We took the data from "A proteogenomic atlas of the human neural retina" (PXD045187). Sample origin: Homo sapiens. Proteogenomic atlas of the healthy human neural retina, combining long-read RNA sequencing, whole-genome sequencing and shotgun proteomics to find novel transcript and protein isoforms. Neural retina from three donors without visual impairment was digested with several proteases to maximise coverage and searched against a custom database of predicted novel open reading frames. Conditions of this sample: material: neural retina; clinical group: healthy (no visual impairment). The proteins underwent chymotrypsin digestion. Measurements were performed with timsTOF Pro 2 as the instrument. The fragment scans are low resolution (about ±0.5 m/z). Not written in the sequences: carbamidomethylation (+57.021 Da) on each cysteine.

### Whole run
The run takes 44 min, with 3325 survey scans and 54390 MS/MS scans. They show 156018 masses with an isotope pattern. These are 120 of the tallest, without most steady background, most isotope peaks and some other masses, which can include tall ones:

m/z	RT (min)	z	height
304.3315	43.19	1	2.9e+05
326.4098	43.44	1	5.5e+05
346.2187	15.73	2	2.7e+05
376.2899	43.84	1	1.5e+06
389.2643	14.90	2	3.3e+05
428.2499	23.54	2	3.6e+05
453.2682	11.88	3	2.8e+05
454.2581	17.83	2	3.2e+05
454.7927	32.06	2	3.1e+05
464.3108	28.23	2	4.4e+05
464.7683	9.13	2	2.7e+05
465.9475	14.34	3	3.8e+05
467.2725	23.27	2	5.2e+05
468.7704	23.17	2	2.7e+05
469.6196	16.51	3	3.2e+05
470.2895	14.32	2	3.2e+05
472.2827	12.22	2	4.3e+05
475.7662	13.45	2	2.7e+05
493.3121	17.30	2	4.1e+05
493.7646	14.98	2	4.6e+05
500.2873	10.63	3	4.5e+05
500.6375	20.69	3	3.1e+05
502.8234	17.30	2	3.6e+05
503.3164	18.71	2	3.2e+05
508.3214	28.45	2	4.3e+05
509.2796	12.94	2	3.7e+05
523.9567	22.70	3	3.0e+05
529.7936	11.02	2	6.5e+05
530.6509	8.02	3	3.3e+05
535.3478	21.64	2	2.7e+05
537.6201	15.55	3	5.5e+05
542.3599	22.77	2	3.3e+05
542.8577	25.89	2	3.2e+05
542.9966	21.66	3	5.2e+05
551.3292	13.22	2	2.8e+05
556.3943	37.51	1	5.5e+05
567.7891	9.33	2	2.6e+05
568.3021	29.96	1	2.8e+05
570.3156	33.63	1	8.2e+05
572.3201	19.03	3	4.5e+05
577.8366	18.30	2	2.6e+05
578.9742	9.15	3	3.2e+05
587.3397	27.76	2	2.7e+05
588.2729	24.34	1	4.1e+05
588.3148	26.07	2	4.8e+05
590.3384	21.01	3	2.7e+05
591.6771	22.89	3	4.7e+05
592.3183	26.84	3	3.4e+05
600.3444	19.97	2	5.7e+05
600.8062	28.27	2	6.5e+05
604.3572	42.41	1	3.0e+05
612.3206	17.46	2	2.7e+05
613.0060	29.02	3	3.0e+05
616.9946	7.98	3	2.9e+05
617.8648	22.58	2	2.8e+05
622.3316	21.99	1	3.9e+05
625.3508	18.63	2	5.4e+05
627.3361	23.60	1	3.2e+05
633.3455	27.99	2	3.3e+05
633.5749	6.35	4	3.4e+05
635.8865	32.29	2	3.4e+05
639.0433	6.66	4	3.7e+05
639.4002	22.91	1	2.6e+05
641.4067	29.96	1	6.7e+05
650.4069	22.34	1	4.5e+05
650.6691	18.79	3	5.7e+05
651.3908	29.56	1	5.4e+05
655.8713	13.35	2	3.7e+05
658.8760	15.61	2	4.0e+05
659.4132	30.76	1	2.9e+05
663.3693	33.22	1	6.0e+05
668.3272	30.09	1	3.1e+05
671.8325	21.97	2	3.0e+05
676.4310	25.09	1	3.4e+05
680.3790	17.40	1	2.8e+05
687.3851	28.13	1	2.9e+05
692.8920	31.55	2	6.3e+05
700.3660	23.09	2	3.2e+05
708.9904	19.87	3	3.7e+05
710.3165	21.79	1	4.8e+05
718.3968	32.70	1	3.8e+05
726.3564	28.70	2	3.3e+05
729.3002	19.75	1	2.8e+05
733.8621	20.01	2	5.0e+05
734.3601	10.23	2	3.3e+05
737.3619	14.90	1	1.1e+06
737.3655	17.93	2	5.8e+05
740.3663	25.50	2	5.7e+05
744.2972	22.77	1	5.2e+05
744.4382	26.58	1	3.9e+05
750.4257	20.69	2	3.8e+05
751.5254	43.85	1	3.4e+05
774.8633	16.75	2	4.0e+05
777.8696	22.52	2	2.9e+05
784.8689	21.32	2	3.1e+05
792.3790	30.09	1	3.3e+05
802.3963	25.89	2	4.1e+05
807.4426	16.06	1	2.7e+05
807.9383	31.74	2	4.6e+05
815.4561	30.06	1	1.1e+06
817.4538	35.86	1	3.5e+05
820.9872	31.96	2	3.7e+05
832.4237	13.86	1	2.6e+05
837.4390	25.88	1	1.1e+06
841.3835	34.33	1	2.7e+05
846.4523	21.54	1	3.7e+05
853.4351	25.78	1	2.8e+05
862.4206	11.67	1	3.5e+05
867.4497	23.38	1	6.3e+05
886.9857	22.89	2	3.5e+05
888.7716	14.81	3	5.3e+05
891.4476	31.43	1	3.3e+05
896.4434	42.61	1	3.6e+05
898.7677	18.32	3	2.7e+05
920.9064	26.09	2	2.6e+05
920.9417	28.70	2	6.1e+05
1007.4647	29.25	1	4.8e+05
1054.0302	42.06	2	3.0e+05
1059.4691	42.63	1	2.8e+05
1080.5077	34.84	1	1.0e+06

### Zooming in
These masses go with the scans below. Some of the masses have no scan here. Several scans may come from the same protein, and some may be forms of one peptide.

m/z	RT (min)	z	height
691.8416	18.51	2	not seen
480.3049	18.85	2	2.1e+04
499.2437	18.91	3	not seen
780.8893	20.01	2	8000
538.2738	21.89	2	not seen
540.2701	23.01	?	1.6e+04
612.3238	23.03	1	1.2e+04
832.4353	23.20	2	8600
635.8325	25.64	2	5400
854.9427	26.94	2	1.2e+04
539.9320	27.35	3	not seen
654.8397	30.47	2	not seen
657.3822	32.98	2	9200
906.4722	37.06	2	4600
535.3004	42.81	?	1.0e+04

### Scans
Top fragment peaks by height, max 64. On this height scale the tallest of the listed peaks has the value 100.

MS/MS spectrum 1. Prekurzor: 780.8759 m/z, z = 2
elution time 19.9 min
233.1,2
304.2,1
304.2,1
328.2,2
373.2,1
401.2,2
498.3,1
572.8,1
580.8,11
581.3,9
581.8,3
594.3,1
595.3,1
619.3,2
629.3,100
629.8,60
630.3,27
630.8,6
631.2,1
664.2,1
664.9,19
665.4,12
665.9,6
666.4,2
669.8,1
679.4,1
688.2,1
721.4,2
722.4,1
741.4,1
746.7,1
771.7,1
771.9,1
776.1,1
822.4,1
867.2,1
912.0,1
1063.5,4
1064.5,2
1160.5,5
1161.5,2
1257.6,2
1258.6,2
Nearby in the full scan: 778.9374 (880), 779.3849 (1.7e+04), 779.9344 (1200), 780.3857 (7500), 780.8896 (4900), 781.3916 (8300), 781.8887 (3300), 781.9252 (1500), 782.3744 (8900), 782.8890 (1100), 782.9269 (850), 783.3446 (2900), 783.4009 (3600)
Rank 1: TMAPPPGSTPSRTGGF
Match probability: 0.99
Source protein: RNA-binding protein Musashi homolog 1 (MSI1, O43347)
Peak annotations: y11 at 1063.5 | y12 at 1160.5 | y12^2 at 580.8 | y13^2 at 629.3 | y14^2 at 664.9 | b4 at 401.2 | y11+i at 1064.5 | y12+i at 1161.5

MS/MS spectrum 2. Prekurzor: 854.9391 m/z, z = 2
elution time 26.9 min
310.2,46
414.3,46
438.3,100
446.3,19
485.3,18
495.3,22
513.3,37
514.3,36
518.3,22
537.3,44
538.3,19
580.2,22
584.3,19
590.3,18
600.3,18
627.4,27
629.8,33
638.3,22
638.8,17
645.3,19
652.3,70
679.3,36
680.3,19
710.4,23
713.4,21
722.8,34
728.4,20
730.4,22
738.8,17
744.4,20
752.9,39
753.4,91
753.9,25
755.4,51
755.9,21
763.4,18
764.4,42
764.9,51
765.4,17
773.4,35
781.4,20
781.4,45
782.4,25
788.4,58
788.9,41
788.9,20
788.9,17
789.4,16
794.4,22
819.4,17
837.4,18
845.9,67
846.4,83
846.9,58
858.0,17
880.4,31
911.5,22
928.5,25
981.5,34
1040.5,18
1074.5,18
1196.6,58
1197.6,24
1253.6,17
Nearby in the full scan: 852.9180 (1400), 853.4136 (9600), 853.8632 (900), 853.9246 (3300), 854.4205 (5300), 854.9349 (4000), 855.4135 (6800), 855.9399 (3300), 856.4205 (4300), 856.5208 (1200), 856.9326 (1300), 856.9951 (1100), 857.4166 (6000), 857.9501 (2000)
Rank 1: VGGLSVNTTVEDVKQY
Match probability: 0.99
Source protein: RNA-binding protein Musashi homolog 1 (MSI1, O43347)
Peak annotations: y2 at 310.2 | y3 at 438.3 | y4 at 537.3 | y5 at 652.3 | y6 at 781.4 | y7 at 880.4 | y8 at 981.5 | y10 at 1196.6 | b5 at 414.3 | b6 at 513.3 | b7 at 627.4 | b8 at 728.4 | b10 at 928.5 | y6-H2O at 763.4 | b6-H2O at 495.3 | b8-H2O at 710.4 | b10-NH3 at 911.5 | b11-NH3 at 1040.5 | b13-H2O at 1253.6 | a6 at 485.3 | prec-H2O^2 at 845.9 | y4+i at 538.3 | y6+i at 782.4 | y10+i at 1197.6

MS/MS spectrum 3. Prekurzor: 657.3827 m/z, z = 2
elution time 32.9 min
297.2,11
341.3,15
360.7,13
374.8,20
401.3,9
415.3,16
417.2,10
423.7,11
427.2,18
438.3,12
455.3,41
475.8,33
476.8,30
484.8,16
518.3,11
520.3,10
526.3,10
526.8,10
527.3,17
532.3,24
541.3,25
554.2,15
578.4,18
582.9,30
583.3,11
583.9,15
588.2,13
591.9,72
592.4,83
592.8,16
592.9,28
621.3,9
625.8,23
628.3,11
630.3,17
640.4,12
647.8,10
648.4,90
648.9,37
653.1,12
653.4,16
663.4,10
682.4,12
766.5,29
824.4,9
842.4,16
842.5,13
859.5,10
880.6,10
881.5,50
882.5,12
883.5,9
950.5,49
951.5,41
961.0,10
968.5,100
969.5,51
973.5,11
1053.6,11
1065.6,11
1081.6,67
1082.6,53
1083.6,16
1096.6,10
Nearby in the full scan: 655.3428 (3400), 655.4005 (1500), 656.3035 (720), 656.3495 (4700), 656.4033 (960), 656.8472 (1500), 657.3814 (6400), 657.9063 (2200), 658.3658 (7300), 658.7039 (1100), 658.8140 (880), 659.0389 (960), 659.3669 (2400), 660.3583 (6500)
Rank 1: KIVNPTLDSLTL
Match probability: 0.99
Source protein: Neuronal cell adhesion molecule (NRCAM, Q92823)
Peak annotations: y8 at 859.5 | y9 at 973.5 | b3 at 341.3 | b4 at 455.3 | b6 at 653.4 | b7 at 766.5 | b8 at 881.5 | b9 at 968.5 | b10 at 1081.6 | b11^2 at 591.9 | y4-H2O at 415.3 | b4-NH3 at 438.3 | b9-H2O at 950.5 | a4 at 427.2 | prec-H2O^2 at 648.4 | b8+i at 882.5 | b9+i at 969.5 | b10+i at 1082.6

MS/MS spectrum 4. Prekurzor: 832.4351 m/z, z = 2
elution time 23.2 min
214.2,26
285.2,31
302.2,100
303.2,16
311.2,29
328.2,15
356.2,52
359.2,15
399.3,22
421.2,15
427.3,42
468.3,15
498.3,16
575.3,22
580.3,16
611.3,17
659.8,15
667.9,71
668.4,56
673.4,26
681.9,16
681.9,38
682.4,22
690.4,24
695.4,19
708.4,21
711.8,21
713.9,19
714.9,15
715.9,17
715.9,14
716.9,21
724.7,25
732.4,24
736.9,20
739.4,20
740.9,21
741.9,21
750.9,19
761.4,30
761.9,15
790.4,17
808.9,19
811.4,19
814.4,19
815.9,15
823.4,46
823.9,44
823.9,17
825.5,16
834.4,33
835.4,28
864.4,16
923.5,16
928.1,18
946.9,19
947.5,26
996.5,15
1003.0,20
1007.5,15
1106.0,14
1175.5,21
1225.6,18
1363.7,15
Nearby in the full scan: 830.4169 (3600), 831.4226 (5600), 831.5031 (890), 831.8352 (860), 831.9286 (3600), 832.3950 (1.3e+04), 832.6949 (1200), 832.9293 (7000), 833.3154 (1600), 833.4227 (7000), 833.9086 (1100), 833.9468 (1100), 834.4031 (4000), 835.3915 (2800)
Rank 1: AAAAAAAAVVRGTGSHPW
Match probability: 0.99
Source protein: RNA-binding protein Musashi homolog 1 (MSI1, O43347)
Peak annotations: y2 at 302.2 | y9 at 996.5 | y14^2 at 690.4 | y16^2 at 761.4 | b3 at 214.2 | b4 at 285.2 | b5 at 356.2 | b6 at 427.3 | b7 at 498.3 | b9 at 668.4 | b11 at 923.5 | b15 at 1225.6 | b16^2 at 681.9 | y3-H2O at 421.2 | a5 at 328.2 | a6 at 399.3 | prec-H2O^2 at 823.4

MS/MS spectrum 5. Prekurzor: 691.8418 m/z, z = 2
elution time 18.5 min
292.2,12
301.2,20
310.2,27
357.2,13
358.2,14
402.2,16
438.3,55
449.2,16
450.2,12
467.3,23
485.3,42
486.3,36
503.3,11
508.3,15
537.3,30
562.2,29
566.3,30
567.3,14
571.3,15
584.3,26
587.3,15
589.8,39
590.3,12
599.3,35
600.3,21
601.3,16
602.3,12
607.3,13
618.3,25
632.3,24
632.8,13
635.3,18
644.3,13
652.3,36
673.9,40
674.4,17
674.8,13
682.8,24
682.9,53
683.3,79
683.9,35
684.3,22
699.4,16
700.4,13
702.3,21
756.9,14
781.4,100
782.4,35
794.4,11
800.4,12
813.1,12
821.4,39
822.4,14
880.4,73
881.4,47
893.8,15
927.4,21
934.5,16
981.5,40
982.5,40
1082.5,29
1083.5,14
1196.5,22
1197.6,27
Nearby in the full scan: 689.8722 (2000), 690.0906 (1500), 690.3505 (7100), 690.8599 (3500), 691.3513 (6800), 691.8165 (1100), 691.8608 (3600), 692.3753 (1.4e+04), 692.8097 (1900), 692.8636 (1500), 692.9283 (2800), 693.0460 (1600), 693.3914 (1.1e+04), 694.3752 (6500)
Against scan 2, the neutral mass is about 326.19 Da lighter. Recurring here: scan 2's y2, y3, y4, y5, y6, y7, y8 and y10. Shifted by that mass: scan 2's b7 to 301.2 (b3 here), b8 to 402.2 (b4 here).
Rank 1: SVNTTVEDVKQY
Match probability: 0.99
Source protein: RNA-binding protein Musashi homolog 1 (MSI1, O43347)
Peak annotations: y2 at 310.2 | y3 at 438.3 | y4 at 537.3 | y5 at 652.3 | y6 at 781.4 | y7 at 880.4 | y8 at 981.5 | y9 at 1082.5 | y10 at 1196.5 | b3 at 301.2 | b4 at 402.2 | b5 at 503.3 | y2-H2O at 292.2 | y5-NH3 at 635.3 | b5-H2O at 485.3 | b6-H2O at 584.3 | b9-H2O at 927.4 | prec-H2O^2 at 682.9 | y6+i at 782.4 | y7+i at 881.4 | y9+i at 1083.5

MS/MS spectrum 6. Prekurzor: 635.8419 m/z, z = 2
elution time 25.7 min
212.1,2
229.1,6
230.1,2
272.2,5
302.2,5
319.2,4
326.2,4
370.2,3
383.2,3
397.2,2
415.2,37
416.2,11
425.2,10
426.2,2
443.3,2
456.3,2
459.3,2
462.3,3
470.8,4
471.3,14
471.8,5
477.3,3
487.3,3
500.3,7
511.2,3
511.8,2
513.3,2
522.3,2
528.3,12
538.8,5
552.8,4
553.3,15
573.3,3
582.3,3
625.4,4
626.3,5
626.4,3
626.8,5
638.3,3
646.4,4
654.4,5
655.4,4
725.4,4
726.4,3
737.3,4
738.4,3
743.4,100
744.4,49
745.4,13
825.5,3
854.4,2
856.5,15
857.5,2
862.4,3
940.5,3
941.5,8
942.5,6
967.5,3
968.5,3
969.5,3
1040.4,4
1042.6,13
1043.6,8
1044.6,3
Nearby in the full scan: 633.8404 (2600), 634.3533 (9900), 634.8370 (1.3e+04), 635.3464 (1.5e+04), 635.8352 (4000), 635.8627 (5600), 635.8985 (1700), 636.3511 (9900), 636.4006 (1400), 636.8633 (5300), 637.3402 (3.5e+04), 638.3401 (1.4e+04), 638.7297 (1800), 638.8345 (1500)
Rank 1: unidentified

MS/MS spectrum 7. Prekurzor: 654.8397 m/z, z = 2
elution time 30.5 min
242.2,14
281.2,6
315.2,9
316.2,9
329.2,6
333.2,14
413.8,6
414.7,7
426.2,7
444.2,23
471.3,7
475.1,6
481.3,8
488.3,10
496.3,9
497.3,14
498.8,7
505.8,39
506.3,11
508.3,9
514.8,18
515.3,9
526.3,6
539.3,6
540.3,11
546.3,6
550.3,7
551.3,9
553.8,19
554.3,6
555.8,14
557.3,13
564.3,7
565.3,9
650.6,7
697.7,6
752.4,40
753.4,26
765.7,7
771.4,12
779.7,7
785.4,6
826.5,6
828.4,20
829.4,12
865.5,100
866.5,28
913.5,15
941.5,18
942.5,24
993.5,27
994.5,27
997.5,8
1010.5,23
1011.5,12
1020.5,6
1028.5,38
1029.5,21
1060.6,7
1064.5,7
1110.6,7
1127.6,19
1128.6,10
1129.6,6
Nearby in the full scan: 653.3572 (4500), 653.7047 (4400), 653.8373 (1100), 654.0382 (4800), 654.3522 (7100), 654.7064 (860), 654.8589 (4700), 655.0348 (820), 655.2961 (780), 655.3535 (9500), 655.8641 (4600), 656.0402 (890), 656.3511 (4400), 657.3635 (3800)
Rank 1: SDLQLDRISVY
Match probability: 0.99
Source protein: Tubulin beta chain (TUBB, P07437)
Peak annotations: y2 at 281.2 | y4 at 481.3 | y6 at 752.4 | y7 at 865.5 | y8 at 993.5 | y8^2 at 497.3 | y9^2 at 553.8 | b3 at 316.2 | b4 at 444.2 | b5 at 557.3 | b7 at 828.4 | b7^2 at 414.7 | b8 at 941.5 | b8^2 at 471.3 | b9 at 1028.5 | b9^2 at 514.8 | b10 at 1127.6 | b10^2 at 564.3 | b4-H2O at 426.2 | b5-H2O at 539.3 | b5-NH3 at 540.3 | b9-H2O at 1010.5 | b9-H2O^2 at 505.8 | b10-NH3 at 1110.6 | a8 at 913.5 | b7+i at 829.4 | y7+i at 866.5 | b9+i at 1029.5 | b10+i at 1128.6

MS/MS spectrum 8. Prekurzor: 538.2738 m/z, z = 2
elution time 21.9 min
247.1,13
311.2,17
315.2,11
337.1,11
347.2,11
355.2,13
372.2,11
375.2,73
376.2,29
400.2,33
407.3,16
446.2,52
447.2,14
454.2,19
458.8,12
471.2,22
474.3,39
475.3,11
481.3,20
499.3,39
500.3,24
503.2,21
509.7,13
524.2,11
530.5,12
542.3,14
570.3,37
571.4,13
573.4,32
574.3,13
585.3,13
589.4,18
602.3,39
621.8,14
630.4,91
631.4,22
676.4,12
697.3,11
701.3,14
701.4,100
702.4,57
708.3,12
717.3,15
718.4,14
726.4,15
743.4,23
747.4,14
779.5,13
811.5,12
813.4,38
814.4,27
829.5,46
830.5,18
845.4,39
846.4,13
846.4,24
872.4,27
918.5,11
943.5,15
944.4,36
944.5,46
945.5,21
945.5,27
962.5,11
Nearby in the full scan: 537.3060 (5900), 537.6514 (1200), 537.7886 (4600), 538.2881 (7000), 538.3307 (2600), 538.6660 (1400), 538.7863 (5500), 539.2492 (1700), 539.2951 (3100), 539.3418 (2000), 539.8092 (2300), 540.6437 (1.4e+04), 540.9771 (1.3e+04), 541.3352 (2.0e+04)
Rank 1: MDQAGVDKVL
Match probability: 0.99
Source protein: RNA-binding protein Musashi homolog 1 (MSI1, O43347)
Peak annotations: y4 at 474.3 | y5 at 573.4 | y6 at 630.4 | y7 at 701.4 | y8 at 829.5 | y9 at 944.5 | b2 at 247.1 | b3 at 375.2 | b4 at 446.2 | b5 at 503.2 | b6 at 602.3 | b7 at 717.3 | b8 at 845.4 | y8-H2O at 811.5 | b6-NH3 at 585.3 | a3 at 347.2 | b4+i at 447.2 | y4+i at 475.3 | y5+i at 574.3 | y6+i at 631.4 | y7+i at 702.4 | y8+i at 830.5 | b8+i at 846.4 | y9+i at 945.5

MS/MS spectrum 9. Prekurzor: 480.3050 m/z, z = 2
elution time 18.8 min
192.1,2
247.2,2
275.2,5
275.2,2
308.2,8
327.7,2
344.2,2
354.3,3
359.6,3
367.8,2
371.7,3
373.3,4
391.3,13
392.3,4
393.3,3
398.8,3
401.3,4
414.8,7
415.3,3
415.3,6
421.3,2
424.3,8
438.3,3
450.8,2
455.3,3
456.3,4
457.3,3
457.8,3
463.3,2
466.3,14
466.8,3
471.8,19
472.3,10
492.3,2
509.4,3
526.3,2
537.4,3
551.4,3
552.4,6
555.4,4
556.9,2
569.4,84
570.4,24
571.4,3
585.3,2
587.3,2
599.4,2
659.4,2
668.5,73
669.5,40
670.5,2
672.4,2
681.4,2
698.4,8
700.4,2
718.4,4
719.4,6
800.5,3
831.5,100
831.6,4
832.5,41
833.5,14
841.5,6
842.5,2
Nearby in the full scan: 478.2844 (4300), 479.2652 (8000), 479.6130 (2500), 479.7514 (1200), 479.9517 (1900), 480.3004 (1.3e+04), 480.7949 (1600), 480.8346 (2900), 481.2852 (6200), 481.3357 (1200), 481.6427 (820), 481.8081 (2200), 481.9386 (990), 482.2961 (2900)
Rank 1: KYVPRAIL
Match probability: 0.98
Source protein: Tubulin beta chain (TUBB, P07437) (or a close relative)
Peak annotations: y4 at 472.3 | y5 at 569.4 | y6 at 668.5 | y7 at 831.5 | b3 at 391.3 | y4-NH3 at 455.3 | y5-H2O at 551.4 | y5-NH3 at 552.4 | b2-NH3 at 275.2 | b3-H2O at 373.3 | b6-NH3 at 698.4 | a7 at 800.5 | b3+i at 392.3 | y5+i at 570.4 | y6+i at 669.5

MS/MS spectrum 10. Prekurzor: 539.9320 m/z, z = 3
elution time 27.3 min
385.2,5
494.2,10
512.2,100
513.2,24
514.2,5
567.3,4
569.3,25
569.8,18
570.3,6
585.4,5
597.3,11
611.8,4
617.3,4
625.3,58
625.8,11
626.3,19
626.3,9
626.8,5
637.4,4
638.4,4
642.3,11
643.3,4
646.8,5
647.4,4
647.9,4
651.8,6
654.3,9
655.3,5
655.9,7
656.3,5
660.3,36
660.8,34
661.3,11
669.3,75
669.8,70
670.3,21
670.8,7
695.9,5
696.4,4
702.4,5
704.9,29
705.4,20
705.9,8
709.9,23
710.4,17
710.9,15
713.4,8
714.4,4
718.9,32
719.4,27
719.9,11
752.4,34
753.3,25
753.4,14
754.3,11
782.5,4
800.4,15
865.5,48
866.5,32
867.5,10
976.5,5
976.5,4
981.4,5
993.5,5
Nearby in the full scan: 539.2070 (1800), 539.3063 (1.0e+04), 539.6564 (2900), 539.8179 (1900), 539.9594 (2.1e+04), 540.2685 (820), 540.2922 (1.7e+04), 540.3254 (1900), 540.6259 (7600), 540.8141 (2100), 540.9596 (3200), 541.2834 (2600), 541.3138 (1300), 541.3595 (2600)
Compared with scan 7, the neutral mass is about 309.11 Da heavier. Recurring here: scan 7's y6, y7 and y8. Moved by the same mass, divided by the ion's charge: that scan's b3 to 625.3 (b6 here), b7^2 to 569.3 (b10^2 here), b8^2 to 625.8 (b11^2 here), b9^2 to 669.3 (b12^2 here), b10^2 to 718.9 (b13^2 here).
Rank 1: HGDSDLQLDRISVY
Match probability: 0.99
Source protein: Tubulin beta chain (TUBB, P07437)
Peak annotations: y5 at 637.4 | y6 at 752.4 | y7 at 865.5 | y8 at 993.5 | b5 at 512.2 | b6 at 625.3 | b9 at 981.4 | b10^2 at 569.3 | b11^2 at 625.8 | b12^2 at 669.3 | b13^2 at 718.9 | y8-NH3 at 976.5 | b5-H2O at 494.2 | b12-H2O^2 at 660.3 | b13-H2O^2 at 709.9 | a6 at 597.3 | b5+i at 513.2 | y7+i at 866.5

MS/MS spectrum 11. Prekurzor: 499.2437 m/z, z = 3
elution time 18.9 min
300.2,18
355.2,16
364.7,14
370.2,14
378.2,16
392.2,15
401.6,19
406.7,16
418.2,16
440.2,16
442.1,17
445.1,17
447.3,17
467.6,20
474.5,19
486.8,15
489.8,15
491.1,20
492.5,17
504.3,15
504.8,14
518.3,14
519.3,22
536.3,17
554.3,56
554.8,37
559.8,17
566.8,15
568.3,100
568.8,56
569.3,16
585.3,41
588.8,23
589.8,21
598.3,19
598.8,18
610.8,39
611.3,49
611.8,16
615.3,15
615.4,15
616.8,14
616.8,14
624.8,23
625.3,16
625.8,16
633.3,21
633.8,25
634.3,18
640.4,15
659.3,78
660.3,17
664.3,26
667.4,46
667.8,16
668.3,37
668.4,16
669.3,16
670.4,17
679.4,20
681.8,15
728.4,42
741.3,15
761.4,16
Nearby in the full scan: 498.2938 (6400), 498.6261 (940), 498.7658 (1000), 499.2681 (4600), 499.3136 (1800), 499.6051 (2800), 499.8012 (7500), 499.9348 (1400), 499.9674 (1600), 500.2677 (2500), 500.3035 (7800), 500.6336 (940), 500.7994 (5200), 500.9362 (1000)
Rank 1: no reliable match

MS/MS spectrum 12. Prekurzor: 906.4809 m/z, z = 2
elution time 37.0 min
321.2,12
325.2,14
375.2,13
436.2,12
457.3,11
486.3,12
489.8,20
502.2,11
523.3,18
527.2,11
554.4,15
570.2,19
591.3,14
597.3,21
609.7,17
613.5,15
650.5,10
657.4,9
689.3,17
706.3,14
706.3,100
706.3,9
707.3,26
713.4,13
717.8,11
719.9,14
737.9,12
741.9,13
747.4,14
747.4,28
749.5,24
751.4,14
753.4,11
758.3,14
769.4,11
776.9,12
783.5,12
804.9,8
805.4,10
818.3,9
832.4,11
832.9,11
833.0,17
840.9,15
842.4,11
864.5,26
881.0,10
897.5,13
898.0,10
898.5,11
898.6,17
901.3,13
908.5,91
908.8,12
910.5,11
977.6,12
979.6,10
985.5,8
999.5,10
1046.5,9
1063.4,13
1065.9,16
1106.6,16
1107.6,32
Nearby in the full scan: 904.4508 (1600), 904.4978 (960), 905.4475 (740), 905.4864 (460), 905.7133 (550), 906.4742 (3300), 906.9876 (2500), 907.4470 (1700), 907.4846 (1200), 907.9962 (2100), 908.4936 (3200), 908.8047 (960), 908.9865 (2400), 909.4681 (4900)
Rank 1: VPRAILVDLEPGTMDSV
Match probability: 0.99
Source protein: Tubulin beta chain (TUBB, P07437) (or a close relative)
Peak annotations: y7 at 706.3 | y10 at 1063.4 | b6 at 650.5 | b7 at 749.5 | b8 at 864.5 | b9 at 977.6 | b10 at 1106.6 | a3 at 325.2 | prec-H2O^2 at 897.5

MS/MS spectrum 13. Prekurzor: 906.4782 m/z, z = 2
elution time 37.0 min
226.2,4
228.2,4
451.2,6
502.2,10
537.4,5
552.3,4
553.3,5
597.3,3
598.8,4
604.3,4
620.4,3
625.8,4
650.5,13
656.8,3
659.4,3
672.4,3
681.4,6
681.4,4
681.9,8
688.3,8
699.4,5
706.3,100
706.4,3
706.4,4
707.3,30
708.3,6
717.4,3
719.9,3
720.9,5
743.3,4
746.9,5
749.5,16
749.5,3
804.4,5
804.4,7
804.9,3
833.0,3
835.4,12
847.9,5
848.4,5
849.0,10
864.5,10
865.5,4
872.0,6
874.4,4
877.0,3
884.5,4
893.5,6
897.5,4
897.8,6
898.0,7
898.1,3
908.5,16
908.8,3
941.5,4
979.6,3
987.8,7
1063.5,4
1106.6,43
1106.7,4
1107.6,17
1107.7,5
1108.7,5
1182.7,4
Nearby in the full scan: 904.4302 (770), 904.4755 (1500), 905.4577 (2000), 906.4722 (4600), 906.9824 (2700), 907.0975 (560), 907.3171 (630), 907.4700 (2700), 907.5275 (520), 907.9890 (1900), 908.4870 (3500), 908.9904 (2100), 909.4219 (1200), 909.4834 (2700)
Same precursor as scan 12 and at about the same time. Recurring here: that scan's b6, b7, b8, b10, y7 and y10.
Rank 1: VPRAILVDLEPGTMDSV
Match probability: 0.99
Source protein: Tubulin beta chain (TUBB, P07437) (or a close relative)
Peak annotations: y4 at 451.2 | y5 at 552.3 | y7 at 706.3 | y8 at 835.4 | y10 at 1063.5 | b5 at 537.4 | b6 at 650.5 | b7 at 749.5 | b8 at 864.5 | b10 at 1106.6 | y7-H2O at 688.3 | b8+i at 865.5

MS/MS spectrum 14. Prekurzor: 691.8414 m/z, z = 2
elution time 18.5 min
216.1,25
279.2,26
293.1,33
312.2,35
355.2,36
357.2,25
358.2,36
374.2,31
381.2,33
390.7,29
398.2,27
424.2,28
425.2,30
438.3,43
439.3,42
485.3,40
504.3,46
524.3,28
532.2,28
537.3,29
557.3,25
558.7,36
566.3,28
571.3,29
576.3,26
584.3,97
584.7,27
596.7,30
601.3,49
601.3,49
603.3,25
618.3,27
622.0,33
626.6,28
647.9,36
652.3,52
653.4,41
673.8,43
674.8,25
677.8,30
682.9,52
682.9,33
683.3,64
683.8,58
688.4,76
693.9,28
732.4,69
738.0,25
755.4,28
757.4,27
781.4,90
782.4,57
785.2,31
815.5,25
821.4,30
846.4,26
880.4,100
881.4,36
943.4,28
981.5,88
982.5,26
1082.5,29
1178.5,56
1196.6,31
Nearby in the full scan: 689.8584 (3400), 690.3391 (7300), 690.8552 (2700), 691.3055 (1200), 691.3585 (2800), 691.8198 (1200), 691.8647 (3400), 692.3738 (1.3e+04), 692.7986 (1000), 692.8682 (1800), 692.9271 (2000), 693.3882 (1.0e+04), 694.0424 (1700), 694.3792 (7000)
Same precursor as scan 5 and at about the same time. The peaks in common include scan 5's y3, y4, y5, y6, y7, y8, y9 and y10.
Rank 1: SVNTTVEDVKQY
Match probability: 0.99
Source protein: RNA-binding protein Musashi homolog 1 (MSI1, O43347)
Peak annotations: y3 at 438.3 | y4 at 537.3 | y5 at 652.3 | y6 at 781.4 | y7 at 880.4 | y8 at 981.5 | y9 at 1082.5 | y10 at 1196.6 | b8 at 846.4 | b5-H2O at 485.3 | b6-H2O at 584.3 | a4 at 374.2 | prec-H2O^2 at 682.9 | y6+i at 782.4 | y7+i at 881.4 | y8+i at 982.5

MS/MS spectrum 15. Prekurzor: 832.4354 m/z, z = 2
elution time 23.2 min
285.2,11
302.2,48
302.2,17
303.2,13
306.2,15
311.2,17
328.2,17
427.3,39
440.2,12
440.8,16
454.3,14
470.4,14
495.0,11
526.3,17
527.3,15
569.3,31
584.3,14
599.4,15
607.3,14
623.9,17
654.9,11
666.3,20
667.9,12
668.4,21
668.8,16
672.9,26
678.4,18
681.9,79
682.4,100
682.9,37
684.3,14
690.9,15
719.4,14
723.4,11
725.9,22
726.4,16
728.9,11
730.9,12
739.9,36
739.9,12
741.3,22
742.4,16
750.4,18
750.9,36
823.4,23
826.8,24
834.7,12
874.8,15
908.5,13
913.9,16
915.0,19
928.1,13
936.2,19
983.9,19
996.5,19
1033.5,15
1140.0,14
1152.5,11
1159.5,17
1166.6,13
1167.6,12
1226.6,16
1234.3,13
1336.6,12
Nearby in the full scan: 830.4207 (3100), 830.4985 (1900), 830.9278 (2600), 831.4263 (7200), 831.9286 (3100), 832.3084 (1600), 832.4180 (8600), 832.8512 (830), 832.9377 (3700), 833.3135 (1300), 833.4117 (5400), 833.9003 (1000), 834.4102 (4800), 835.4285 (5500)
Same precursor as scan 4 and at about the same time. Shared peaks include scan 4's b4, b6, b9, b16^2, y2 and y9.
Rank 1: AAAAAAAAVVRGTGSHPW
Match probability: 0.99
Source protein: RNA-binding protein Musashi homolog 1 (MSI1, O43347)
Peak annotations: y2 at 302.2 | y4 at 526.3 | y6 at 684.3 | y7 at 741.3 | y9 at 996.5 | y11 at 1166.6 | y13^2 at 654.9 | y15^2 at 725.9 | b4 at 285.2 | b6 at 427.3 | b8 at 569.3 | b9 at 668.4 | b16^2 at 681.9 | y6-H2O at 666.3 | a5 at 328.2 | a7 at 470.4 | prec-H2O^2 at 823.4 | y11+i at 1167.6

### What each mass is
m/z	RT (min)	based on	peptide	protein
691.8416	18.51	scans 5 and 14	SVNTTVEDVKQY	MSI1
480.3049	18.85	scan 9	KYVPRAIL	TUBB (or a close relative)
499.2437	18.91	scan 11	unknown	-
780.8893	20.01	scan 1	TMAPPPGSTPSRTGGF	MSI1
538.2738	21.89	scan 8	MDQAGVDKVL	MSI1
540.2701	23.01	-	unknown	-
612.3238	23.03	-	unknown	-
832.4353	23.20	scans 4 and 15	AAAAAAAAVVRGTGSHPW	MSI1
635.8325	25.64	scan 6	unknown	-
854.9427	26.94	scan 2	VGGLSVNTTVEDVKQY	MSI1
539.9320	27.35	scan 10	HGDSDLQLDRISVY	TUBB
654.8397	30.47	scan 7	SDLQLDRISVY	TUBB
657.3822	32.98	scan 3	KIVNPTLDSLTL	NRCAM
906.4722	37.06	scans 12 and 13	VPRAILVDLEPGTMDSV	TUBB (or a close relative)
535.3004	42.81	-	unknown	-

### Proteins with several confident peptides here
- Scans 1, 2, 4, 5, 8, 14 and 15: 5 peptides of RNA-binding protein Musashi homolog 1 (MSI1, O43347). These scans cover residues 69-78, 113-128 and 274-307 of its 362 residues.
- Scans 7, 9, 10, 12 and 13: 4 peptides of Tubulin beta chain (TUBB, P07437). These scans cover residues 37-50 and 58-76 of its 444 residues. 2 of the peptides could also come from a close relative.